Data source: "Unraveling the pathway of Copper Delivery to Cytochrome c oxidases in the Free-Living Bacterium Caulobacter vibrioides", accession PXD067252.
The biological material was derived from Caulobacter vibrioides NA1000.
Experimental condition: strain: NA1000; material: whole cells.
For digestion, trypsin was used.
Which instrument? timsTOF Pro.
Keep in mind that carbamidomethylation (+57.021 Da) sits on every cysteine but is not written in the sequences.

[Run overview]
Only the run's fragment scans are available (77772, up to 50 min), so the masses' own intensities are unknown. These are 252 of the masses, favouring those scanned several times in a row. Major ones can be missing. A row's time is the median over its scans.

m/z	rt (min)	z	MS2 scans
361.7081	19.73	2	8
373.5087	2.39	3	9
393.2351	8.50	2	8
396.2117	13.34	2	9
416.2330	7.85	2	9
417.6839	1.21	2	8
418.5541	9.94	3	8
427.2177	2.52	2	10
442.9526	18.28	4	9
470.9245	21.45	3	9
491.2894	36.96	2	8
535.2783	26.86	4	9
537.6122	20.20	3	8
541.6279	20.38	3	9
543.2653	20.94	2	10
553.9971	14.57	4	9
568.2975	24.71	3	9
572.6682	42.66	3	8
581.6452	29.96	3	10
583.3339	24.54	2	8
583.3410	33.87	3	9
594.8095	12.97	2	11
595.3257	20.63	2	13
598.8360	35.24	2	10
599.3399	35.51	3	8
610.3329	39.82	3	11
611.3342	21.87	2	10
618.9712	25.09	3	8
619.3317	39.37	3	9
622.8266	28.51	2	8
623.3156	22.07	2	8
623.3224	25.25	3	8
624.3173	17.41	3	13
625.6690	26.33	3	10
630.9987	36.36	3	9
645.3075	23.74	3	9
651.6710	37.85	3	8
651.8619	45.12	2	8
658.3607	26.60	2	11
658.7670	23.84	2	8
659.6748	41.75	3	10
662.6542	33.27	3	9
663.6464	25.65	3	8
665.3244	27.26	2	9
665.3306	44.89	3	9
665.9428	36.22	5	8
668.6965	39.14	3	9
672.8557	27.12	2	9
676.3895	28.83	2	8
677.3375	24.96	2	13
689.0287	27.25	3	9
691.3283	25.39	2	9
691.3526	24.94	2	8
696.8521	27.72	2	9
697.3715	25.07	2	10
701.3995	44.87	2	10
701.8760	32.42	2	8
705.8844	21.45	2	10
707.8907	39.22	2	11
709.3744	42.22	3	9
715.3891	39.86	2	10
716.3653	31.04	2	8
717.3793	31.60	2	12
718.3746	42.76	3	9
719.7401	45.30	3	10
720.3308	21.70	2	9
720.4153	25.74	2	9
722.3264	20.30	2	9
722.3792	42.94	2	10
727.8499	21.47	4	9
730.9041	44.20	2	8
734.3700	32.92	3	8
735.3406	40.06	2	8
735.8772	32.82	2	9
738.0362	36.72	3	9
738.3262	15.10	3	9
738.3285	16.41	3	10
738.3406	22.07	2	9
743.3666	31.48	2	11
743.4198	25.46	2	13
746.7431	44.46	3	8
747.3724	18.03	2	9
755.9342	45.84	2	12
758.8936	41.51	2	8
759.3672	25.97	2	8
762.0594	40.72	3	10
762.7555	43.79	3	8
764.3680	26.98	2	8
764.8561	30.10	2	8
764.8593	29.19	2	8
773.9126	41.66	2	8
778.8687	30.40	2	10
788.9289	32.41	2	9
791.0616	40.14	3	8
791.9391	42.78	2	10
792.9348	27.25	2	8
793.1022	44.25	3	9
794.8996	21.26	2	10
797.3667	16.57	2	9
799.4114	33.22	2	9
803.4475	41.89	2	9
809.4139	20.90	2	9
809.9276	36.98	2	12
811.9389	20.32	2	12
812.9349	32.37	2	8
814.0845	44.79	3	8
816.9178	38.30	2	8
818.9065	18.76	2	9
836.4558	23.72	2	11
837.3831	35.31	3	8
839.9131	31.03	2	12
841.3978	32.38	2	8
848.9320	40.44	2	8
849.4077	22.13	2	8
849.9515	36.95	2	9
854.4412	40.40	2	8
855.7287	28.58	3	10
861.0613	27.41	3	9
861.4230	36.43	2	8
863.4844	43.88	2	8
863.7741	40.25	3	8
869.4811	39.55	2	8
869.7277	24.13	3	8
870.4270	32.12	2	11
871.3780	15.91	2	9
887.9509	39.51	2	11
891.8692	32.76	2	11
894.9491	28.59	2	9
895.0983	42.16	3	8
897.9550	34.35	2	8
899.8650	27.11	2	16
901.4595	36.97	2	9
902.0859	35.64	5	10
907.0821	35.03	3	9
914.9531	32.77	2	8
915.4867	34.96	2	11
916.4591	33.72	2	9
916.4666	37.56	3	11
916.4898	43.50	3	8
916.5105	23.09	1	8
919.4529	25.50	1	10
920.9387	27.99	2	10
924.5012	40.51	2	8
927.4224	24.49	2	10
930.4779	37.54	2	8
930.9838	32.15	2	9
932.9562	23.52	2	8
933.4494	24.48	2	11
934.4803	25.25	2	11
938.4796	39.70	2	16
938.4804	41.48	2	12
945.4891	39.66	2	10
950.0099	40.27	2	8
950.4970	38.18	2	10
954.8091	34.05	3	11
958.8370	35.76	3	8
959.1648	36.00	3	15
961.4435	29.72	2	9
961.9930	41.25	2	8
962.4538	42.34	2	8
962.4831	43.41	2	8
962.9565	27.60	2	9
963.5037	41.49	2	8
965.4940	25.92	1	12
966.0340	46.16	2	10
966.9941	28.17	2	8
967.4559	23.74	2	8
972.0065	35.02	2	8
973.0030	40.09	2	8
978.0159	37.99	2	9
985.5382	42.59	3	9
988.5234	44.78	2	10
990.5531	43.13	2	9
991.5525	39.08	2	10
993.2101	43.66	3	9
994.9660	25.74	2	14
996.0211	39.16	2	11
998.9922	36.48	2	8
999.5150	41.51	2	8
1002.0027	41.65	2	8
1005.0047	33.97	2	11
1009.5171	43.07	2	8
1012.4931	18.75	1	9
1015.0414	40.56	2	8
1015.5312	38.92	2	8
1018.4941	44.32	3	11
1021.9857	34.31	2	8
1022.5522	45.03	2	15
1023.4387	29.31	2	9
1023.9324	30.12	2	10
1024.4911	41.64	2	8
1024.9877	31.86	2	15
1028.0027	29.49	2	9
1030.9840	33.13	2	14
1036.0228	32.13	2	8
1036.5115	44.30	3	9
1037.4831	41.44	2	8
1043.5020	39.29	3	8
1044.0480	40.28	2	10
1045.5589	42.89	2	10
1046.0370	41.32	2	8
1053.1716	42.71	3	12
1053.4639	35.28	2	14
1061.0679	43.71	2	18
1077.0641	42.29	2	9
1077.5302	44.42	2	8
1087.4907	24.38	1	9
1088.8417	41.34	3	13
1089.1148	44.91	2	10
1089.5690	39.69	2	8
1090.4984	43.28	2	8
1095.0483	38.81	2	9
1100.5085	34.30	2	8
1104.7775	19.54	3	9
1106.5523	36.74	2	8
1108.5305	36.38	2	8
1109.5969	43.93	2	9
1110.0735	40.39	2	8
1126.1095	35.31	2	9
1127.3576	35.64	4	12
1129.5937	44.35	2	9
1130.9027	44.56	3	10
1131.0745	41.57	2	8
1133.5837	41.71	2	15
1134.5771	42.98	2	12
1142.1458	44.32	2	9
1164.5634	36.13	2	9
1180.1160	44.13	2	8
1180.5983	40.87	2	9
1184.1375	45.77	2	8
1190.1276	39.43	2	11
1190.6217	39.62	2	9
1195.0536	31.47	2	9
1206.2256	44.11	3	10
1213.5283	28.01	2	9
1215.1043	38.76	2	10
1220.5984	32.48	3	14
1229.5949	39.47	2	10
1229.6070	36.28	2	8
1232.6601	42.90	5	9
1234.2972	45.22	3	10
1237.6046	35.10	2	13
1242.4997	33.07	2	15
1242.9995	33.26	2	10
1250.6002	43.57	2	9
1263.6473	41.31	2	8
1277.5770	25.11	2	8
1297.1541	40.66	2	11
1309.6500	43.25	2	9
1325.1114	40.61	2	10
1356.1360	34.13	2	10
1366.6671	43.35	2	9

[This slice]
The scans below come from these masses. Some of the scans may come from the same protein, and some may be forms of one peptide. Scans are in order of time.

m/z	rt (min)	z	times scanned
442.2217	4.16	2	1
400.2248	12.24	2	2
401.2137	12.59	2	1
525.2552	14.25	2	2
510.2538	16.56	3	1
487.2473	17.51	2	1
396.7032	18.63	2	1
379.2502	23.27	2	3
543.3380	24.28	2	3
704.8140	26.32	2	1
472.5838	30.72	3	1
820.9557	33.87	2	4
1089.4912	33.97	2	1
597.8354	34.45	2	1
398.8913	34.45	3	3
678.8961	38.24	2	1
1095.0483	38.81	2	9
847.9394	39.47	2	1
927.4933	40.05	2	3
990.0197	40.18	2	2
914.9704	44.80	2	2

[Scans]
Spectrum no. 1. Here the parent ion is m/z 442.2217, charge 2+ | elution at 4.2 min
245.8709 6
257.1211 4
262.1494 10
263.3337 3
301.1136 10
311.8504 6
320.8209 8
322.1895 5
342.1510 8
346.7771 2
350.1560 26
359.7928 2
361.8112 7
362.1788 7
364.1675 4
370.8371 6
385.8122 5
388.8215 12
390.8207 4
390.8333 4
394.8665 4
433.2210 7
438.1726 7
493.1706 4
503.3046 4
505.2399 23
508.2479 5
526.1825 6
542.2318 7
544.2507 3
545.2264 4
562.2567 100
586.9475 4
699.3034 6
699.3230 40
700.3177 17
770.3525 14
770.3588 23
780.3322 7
Top candidate: LAHGQDSR
Confidence: firm, 99%
Marked peaks: 562.2567 y5; 699.3230 y6; 350.1560 y6++; 505.2399 y4; 770.3525 y7; 301.1136 internal GQD; 262.1494 y2; 433.2210 precursor-H2O++; 438.1726 internal HGQD; 322.1895 b3; 545.2264 y5-NH3; 544.2507 y5-H2O

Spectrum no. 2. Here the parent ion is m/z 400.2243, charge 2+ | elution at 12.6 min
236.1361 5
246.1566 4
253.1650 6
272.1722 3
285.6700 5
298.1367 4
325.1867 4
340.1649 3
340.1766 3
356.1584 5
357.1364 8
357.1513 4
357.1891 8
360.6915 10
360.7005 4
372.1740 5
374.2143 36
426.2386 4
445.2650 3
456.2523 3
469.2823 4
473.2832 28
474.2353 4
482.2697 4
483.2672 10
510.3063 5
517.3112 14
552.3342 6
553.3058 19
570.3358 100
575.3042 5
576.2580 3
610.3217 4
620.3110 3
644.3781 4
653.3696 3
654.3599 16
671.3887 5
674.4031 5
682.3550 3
Top candidate: QTPVQAR
Confidence: firm, 99%
Marked peaks: 570.3358 y5; 374.2143 y3; 473.2832 y4; 553.3058 y5-NH3; 654.3599 y6-NH3; 357.1891 y3-NH3; 285.6700 y5++; 671.3887 y6; 325.1867 internal PVQ; 246.1566 y2; 426.2386 b4; 456.2523 y4-NH3; 653.3696 y6-H2O

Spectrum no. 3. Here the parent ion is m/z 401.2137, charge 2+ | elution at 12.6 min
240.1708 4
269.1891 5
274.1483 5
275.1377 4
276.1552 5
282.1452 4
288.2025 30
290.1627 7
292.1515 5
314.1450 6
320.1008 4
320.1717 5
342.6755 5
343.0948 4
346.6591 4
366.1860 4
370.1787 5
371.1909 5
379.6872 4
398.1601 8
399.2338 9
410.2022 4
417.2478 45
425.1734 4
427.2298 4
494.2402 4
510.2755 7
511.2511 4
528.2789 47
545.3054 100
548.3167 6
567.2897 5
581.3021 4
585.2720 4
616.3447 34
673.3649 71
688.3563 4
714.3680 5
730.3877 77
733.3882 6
Top candidate: AGGAQEIR
Confidence: firm, 99%
Marked peaks: 545.3054 y4; 730.3877 y7; 673.3649 y6; 528.2789 y4-NH3; 417.2478 y3; 616.3447 y5; 288.2025 y2; 399.2338 y3-H2O; 314.1450 internal GGAQ; 371.1909 internal QEI

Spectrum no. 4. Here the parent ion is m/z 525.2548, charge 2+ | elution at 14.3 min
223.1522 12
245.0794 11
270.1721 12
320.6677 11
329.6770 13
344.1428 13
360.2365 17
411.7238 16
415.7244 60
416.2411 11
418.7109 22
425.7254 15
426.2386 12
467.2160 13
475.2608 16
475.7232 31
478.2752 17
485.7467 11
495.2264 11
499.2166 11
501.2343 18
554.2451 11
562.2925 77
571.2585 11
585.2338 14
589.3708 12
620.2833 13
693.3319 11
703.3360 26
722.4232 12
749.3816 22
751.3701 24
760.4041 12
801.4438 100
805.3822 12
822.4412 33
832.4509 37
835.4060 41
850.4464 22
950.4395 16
Top candidate: VDSWSDGRK
Confidence: firm, 99%
Marked peaks: 562.2925 y5; 835.4060 y7; 475.7232 y8++; 360.2365 y3; 475.2608 y4; 950.4395 y8; 467.2160 y8-NH3++

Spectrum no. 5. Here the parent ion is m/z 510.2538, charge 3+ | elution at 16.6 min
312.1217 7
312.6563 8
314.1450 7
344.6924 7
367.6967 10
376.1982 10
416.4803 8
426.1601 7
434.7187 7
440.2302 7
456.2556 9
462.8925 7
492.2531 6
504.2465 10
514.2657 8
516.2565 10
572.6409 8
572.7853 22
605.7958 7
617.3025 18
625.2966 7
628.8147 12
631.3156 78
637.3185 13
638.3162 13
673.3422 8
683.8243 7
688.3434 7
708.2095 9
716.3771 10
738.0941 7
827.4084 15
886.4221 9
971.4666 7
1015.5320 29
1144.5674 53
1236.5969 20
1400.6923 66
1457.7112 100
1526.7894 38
Compared with scan 3, the neutral mass is about 727.33 Da heavier. Shifted by that mass: that scan's y2 to 1015.5320 (y9 here), y3 to 1144.5674 (y10 here), y6 to 1400.6923 (y13 here), y7 to 1457.7112 (y14 here).
Top candidate: AGGAQEIRDPASSNR
Confidence: good, 90%
Marked peaks: 1457.7112 y14; 631.3156 y6; 1400.6923 y13; 1144.5674 y10; 1015.5320 y9; 572.7853 y10++; 504.2465 precursor-H2O+++; 376.1982 y3; 516.2565 y5-H2O; 514.2657 internal EIRD; 314.1450 internal GGAQ

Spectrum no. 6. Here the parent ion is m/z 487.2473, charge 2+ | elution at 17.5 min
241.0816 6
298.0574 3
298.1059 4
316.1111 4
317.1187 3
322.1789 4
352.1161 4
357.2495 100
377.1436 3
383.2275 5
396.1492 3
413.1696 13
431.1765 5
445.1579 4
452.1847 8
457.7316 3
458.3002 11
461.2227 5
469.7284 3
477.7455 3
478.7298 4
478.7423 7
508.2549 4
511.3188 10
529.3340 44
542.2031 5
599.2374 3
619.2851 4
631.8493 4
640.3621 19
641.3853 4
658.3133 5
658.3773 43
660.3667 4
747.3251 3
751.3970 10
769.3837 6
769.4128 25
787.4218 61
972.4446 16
Top candidate: GEEEATPIK
Confidence: firm, 99%
Marked peaks: 357.2495 y3; 787.4218 y7; 529.3340 y5; 658.3773 y6; 769.4128 y7-H2O; 640.3621 y6-H2O; 458.3002 y4; 511.3188 y5-H2O; 431.1765 internal EEAT; 383.2275 internal ATPI; 478.7298 precursor-NH3++; 316.1111 b3; 298.1059 b3-H2O; 445.1579 b4; 599.2374 b6-H2O

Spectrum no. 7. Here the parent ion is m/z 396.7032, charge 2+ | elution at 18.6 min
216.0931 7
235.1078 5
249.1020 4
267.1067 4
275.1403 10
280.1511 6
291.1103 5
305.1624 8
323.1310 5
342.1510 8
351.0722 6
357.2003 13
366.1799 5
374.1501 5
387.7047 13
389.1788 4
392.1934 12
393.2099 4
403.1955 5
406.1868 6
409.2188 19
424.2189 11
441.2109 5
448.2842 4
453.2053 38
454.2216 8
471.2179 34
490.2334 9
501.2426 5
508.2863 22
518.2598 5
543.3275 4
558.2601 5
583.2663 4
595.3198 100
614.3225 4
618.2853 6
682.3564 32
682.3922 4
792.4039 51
Top candidate: QSPASFR
Confidence: good, 90%
Marked peaks: 792.4039 precursor; 453.2053 b5-H2O; 471.2179 b5; 409.2188 y3; 387.7047 precursor-H2O++; 392.1934 y3-NH3; 305.1624 y2-NH3; 280.1511 y5-H2O++; 618.2853 b6; 366.1799 b4-H2O; 403.1955 internal PASF

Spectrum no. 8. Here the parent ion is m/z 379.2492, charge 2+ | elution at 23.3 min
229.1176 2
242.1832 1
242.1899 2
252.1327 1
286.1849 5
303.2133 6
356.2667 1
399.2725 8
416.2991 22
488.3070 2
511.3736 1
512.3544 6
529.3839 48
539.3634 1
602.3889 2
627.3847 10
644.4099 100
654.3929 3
Top candidate: none found

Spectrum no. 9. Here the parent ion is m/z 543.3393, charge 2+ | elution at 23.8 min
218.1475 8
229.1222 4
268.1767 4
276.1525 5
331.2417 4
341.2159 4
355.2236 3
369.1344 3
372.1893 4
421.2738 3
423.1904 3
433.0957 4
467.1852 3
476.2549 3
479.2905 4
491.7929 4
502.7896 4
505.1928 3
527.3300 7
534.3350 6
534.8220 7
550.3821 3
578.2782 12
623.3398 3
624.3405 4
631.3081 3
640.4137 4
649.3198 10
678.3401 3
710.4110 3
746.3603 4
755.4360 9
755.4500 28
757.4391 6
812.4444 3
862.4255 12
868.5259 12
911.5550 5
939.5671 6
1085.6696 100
Top candidate: KRLELDIAK
Confidence: firm, 99%
Marked peaks: 1085.6696 precursor; 868.5259 b7; 755.4360 b6; 218.1475 y2; 527.3300 b4; 534.8220 precursor-NH3++; 534.3350 precursor-H2O++; 939.5671 b8; 479.2905 y8++; 268.1767 b2-NH3; 640.4137 b5

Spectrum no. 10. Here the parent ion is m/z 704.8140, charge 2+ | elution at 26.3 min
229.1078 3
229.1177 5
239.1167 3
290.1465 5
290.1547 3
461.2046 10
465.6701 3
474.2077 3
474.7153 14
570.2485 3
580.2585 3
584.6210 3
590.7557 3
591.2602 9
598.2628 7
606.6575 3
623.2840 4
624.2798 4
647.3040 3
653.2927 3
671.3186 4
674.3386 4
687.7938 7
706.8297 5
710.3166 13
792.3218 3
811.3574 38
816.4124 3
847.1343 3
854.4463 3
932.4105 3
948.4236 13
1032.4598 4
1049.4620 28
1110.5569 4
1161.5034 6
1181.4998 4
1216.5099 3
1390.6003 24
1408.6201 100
Top candidate: DLMTHTSGFEDR
Confidence: firm, 99%
Marked peaks: 1408.6201 precursor; 811.3574 y7; 1049.4620 y9; 474.7153 y8++; 710.3166 y6; 948.4236 y8; 461.2046 b4; 598.2628 b5; 290.1465 y2; 229.1177 b2; 623.2840 y5; 580.2585 b5-H2O; 1216.5099 b11-H2O; 647.3040 y11++; 590.7557 y10++

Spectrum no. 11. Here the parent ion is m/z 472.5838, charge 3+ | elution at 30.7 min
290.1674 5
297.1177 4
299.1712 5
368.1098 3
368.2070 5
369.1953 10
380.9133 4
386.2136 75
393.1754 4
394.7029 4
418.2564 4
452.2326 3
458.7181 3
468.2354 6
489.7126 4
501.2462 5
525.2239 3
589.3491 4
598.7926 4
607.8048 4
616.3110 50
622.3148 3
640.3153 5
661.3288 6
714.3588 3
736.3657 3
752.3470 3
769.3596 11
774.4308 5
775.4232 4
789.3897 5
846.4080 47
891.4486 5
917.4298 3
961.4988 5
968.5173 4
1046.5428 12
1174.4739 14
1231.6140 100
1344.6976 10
Top candidate: ALGQLFERDPNR
Confidence: good, 90%
Marked peaks: 1231.6140 y10; 386.2136 y3; 616.3110 y10++; 1046.5428 y8; 769.3596 y6-NH3; 1344.6976 y11; 640.3153 y5-NH3; 299.1712 internal LGQ; 458.7181 y7-NH3++

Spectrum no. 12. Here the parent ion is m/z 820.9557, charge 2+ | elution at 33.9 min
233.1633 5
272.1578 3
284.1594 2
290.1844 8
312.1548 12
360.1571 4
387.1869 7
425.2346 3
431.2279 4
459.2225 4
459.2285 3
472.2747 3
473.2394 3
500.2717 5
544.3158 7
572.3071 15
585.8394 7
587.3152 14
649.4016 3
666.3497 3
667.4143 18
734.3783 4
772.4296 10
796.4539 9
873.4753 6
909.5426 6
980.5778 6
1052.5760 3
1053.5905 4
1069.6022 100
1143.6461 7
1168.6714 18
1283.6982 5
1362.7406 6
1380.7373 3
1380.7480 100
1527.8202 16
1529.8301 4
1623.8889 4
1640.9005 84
Top candidate: no reliable match

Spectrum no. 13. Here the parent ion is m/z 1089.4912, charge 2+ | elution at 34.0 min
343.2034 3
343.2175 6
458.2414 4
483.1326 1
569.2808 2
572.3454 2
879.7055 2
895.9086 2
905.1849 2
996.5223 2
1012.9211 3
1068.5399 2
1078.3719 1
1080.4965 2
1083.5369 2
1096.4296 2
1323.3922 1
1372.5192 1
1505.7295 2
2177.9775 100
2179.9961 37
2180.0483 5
Top candidate: AERPDYGWLSEETADDPAR
Confidence: tentative, 60%
Marked peaks: 2177.9775 precursor; 458.2414 y4; 343.2034 y3; 1080.4965 precursor-H2O++

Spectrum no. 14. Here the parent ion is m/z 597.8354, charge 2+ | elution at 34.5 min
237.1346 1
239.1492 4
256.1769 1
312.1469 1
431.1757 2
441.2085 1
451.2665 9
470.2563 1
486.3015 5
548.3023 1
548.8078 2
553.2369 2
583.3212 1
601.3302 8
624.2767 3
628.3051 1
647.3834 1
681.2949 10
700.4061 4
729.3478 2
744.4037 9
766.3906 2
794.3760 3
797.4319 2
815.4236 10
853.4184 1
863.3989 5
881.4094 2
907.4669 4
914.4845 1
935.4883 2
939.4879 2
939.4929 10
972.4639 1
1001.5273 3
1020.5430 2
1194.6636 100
Top candidate: VRPLYDYLR
Confidence: firm, 99%
Marked peaks: 1194.6636 precursor; 939.4929 y7; 451.2665 y3; 744.4037 b6; 239.1492 b2-NH3; 907.4669 b7; 1020.5430 b8; 548.8078 y8++ M+1; 256.1769 b2; 548.3023 y8++

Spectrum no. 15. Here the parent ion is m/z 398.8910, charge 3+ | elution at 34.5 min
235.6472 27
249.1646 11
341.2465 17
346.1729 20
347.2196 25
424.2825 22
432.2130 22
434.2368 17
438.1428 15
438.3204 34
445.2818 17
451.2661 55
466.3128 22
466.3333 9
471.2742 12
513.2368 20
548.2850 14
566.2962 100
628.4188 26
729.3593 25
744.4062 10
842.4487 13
Top candidate: VRPLYDYLR
Confidence: firm, 99%
Marked peaks: 566.2962 y4; 451.2661 y3; 438.3204 a4; 729.3593 y5; 466.3128 b4; 434.2368 y3-NH3; 548.2850 y4-H2O; 842.4487 y6; 744.4062 b6

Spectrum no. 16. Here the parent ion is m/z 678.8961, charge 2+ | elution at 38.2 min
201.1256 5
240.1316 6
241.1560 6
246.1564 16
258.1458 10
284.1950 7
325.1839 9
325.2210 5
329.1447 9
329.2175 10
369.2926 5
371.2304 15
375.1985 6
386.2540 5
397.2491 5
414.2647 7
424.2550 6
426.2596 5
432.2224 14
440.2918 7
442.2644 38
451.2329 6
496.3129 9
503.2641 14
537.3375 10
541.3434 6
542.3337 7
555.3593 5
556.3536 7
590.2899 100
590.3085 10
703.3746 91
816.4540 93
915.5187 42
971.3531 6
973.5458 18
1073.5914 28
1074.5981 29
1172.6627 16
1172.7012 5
Top candidate: AIVTGVLLSAGEAR
Confidence: firm, 99%
Marked peaks: 590.2899 y6; 816.4540 y8; 703.3746 y7; 915.5187 y9; 442.2644 b5; 1074.5981 y11 M+1; 1073.5914 y11; 246.1564 y2; 1172.6627 y12; 371.2304 internal IVTG; 503.2641 y5; 432.2224 y4; 258.1458 internal VTG; 329.1447 internal AGEA; 284.1950 b3; 541.3434 b6; 424.2550 b5-H2O; 375.1985 y3

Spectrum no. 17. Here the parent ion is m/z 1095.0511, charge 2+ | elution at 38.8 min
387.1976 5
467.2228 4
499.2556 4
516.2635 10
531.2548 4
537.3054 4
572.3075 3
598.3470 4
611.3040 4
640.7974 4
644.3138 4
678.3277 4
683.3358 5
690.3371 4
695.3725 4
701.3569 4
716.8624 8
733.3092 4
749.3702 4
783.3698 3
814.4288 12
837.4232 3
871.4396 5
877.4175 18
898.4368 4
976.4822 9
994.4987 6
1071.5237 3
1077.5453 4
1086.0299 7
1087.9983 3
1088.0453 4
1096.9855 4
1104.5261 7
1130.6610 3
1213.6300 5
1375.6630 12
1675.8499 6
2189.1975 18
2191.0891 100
Top candidate: TTLEAQGLGDVQVQAFGSPDR
Confidence: firm, 99%
Marked peaks: 877.4175 y8; 814.4288 b8; 1375.6630 y13; 516.2635 b5; 976.4822 y9; 1104.5261 y10; 1086.0299 precursor-H2O++; 387.1976 y3; 683.3358 b7-H2O; 871.4396 b9; 1213.6300 b12; 678.3277 y6; 701.3569 b7; 531.2548 y5; 644.3138 b6; 749.3702 y7; 837.4232 y16++

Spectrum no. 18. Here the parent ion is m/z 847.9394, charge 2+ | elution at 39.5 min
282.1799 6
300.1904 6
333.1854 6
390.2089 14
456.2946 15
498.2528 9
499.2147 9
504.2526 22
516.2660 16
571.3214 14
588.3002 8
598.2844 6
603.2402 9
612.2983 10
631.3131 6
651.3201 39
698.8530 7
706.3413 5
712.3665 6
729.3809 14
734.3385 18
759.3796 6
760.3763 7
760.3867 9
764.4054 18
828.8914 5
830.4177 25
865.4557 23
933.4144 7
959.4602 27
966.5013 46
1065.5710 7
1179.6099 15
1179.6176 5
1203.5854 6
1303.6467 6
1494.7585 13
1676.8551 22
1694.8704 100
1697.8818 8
Top candidate: LSVTDGGVTTLFNGTGR
Confidence: firm, 99%
Marked peaks: 1694.8704 precursor; 966.5013 y9; 651.3201 y6; 830.4177 b9; 865.4557 y8; 504.2526 y5; 764.4054 y7; 516.2660 b5; 1179.6099 y12; 729.3809 b8; 390.2089 y4; 1494.7585 y15; 612.2983 b7-H2O; 498.2528 b5-H2O; 1065.5710 y10; 333.1854 y3; 282.1799 b3-H2O; 300.1904 b3

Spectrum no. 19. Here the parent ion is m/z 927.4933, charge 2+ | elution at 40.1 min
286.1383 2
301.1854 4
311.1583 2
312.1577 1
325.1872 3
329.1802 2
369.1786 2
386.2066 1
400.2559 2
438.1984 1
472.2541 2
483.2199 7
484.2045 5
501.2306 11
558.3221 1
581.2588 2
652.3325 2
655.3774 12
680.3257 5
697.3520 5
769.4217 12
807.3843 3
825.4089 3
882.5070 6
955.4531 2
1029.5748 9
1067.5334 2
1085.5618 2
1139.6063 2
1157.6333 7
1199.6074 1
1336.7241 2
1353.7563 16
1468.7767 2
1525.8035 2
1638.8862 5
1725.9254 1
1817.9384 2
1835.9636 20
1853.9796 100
Top candidate: QSLGDPVQFINPSAVGPK
Confidence: firm, 99%
Marked peaks: 1853.9796 precursor; 1353.7563 y13; 769.4217 y8; 655.3774 y7; 501.2306 b5; 1029.5748 y10; 483.2199 b5-H2O; 1157.6333 y11; 882.5070 y9; 697.3520 b7; 484.2045 b5-NH3; 1638.8862 y16; 680.3257 b7-NH3; 301.1854 y3; 825.4089 b8; 325.1872 internal PVQ; 581.2588 b6-NH3; 1336.7241 y13-NH3; 286.1383 internal LGD; 1468.7767 y14; 369.1786 b4-NH3; 400.2559 y4; 1085.5618 b10; 955.4531 b9-NH3; 472.2541 internal PVQF; 1525.8035 y15; 329.1802 b3; 386.2066 b4; 1199.6074 b11; 312.1577 b3-NH3; 558.3221 y6; 1725.9254 y17

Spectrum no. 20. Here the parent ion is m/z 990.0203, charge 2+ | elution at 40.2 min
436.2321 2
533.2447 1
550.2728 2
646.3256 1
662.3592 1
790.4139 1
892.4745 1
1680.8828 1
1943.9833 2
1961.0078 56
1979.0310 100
Top candidate: QGIHNILDNALEASGSALR
Confidence: tentative, 60%
Marked peaks: 1979.0310 precursor; 550.2728 b5; 436.2321 b4; 1680.8828 y16; 790.4139 y8; 646.3256 b6-NH3; 533.2447 b5-NH3

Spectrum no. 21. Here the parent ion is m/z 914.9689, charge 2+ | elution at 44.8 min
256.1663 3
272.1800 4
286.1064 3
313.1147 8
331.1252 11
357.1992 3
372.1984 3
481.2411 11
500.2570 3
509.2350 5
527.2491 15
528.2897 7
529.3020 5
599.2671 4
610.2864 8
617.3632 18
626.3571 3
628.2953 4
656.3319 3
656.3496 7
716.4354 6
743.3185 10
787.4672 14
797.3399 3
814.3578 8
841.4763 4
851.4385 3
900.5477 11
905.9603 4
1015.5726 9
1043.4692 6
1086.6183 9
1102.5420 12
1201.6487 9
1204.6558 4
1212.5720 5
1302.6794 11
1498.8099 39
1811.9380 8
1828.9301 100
Top candidate: EGGSPVTDADLAVDTLLR
Confidence: firm, 99%
Marked peaks: 1828.9301 precursor; 1498.8099 y14; 617.3632 y5; 527.2491 b6; 787.4672 y7; 1302.6794 y12; 331.1252 b4; 900.5477 y8; 743.3185 b8; 1201.6487 y11; 1086.6183 y10; 1015.5726 y9; 610.2864 b7-H2O; 814.3578 b9; 313.1147 b4-H2O; 716.4354 y6; 1212.5720 b13; 509.2350 b6-H2O; 628.2953 b7; 599.2671 internal PVTDAD; 905.9603 precursor-H2O++

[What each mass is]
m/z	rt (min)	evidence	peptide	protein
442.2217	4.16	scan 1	LAHGQDSR	dinB
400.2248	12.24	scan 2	QTPVQAR	Penicillin-binding protein (A0A0H3CA22)
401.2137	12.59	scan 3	AGGAQEIR	Uncharacterized protein (A0A0H3C8Q2)
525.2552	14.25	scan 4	VDSWSDGRK	Penicillin-binding protein (A0A0H3CA22)
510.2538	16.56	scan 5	AGGAQEIRDPASSNR	Uncharacterized protein (A0A0H3C8Q2)
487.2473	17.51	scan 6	GEEEATPIK	secF
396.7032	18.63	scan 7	QSPASFR	LytTr DNA-binding domain protein (A0A0H3C5M7)
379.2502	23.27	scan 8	unknown	-
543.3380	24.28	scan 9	KRLELDIAK	histidine kinase (A0A0H3CAX2)
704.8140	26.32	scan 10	DLMTHTSGFEDR	Penicillin-binding protein (A0A0H3CA22)
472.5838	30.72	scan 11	ALGQLFERDPNR	Penicillin-binding protein (A0A0H3CA22)
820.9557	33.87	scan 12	unknown	-
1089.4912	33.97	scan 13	AERPDYGWLSEETADDPAR (uncertain)	3'-phosphoadenosine-5'-phosphosulfate (PAPS) 3'-phosphatase family protein (A0A0H3C399), if the peptide is right
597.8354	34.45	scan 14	VRPLYDYLR	Penicillin-binding protein (A0A0H3CA22)
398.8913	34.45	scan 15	VRPLYDYLR	Penicillin-binding protein (A0A0H3CA22)
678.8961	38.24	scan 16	AIVTGVLLSAGEAR	histidine kinase (A0A0H3C988)
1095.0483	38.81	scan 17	TTLEAQGLGDVQVQAFGSPDR	secF
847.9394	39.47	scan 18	LSVTDGGVTTLFNGTGR	Penicillin-binding protein (A0A0H3CA22)
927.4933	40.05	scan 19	QSLGDPVQFINPSAVGPK	secF
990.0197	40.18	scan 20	QGIHNILDNALEASGSALR (uncertain)	histidine kinase (A0A0H3C988), if the peptide is right
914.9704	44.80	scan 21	EGGSPVTDADLAVDTLLR	3'-phosphoadenosine-5'-phosphosulfate (PAPS) 3'-phosphatase family protein (A0A0H3C399)

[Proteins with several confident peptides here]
- Scans 2, 4, 10, 11, 14, 15 and 18: 6 peptides of Penicillin-binding protein (CCNA_02190, A0A0H3CA22). These scans cover residues 205-237, 509-525, 599-605 and 677-685 of its 712 residues.
- Scans 3 and 5: 2 peptides of Uncharacterized protein (CCNA_02295, A0A0H3C8Q2). These scans cover residues 64-78 of its 106 residues.
- Scans 6, 17 and 19: 3 peptides of Protein-export membrane protein SecF (secF, A0A0H3C9F6). These scans cover residues 76-96, 122-139 and 306-314 of its 321 residues.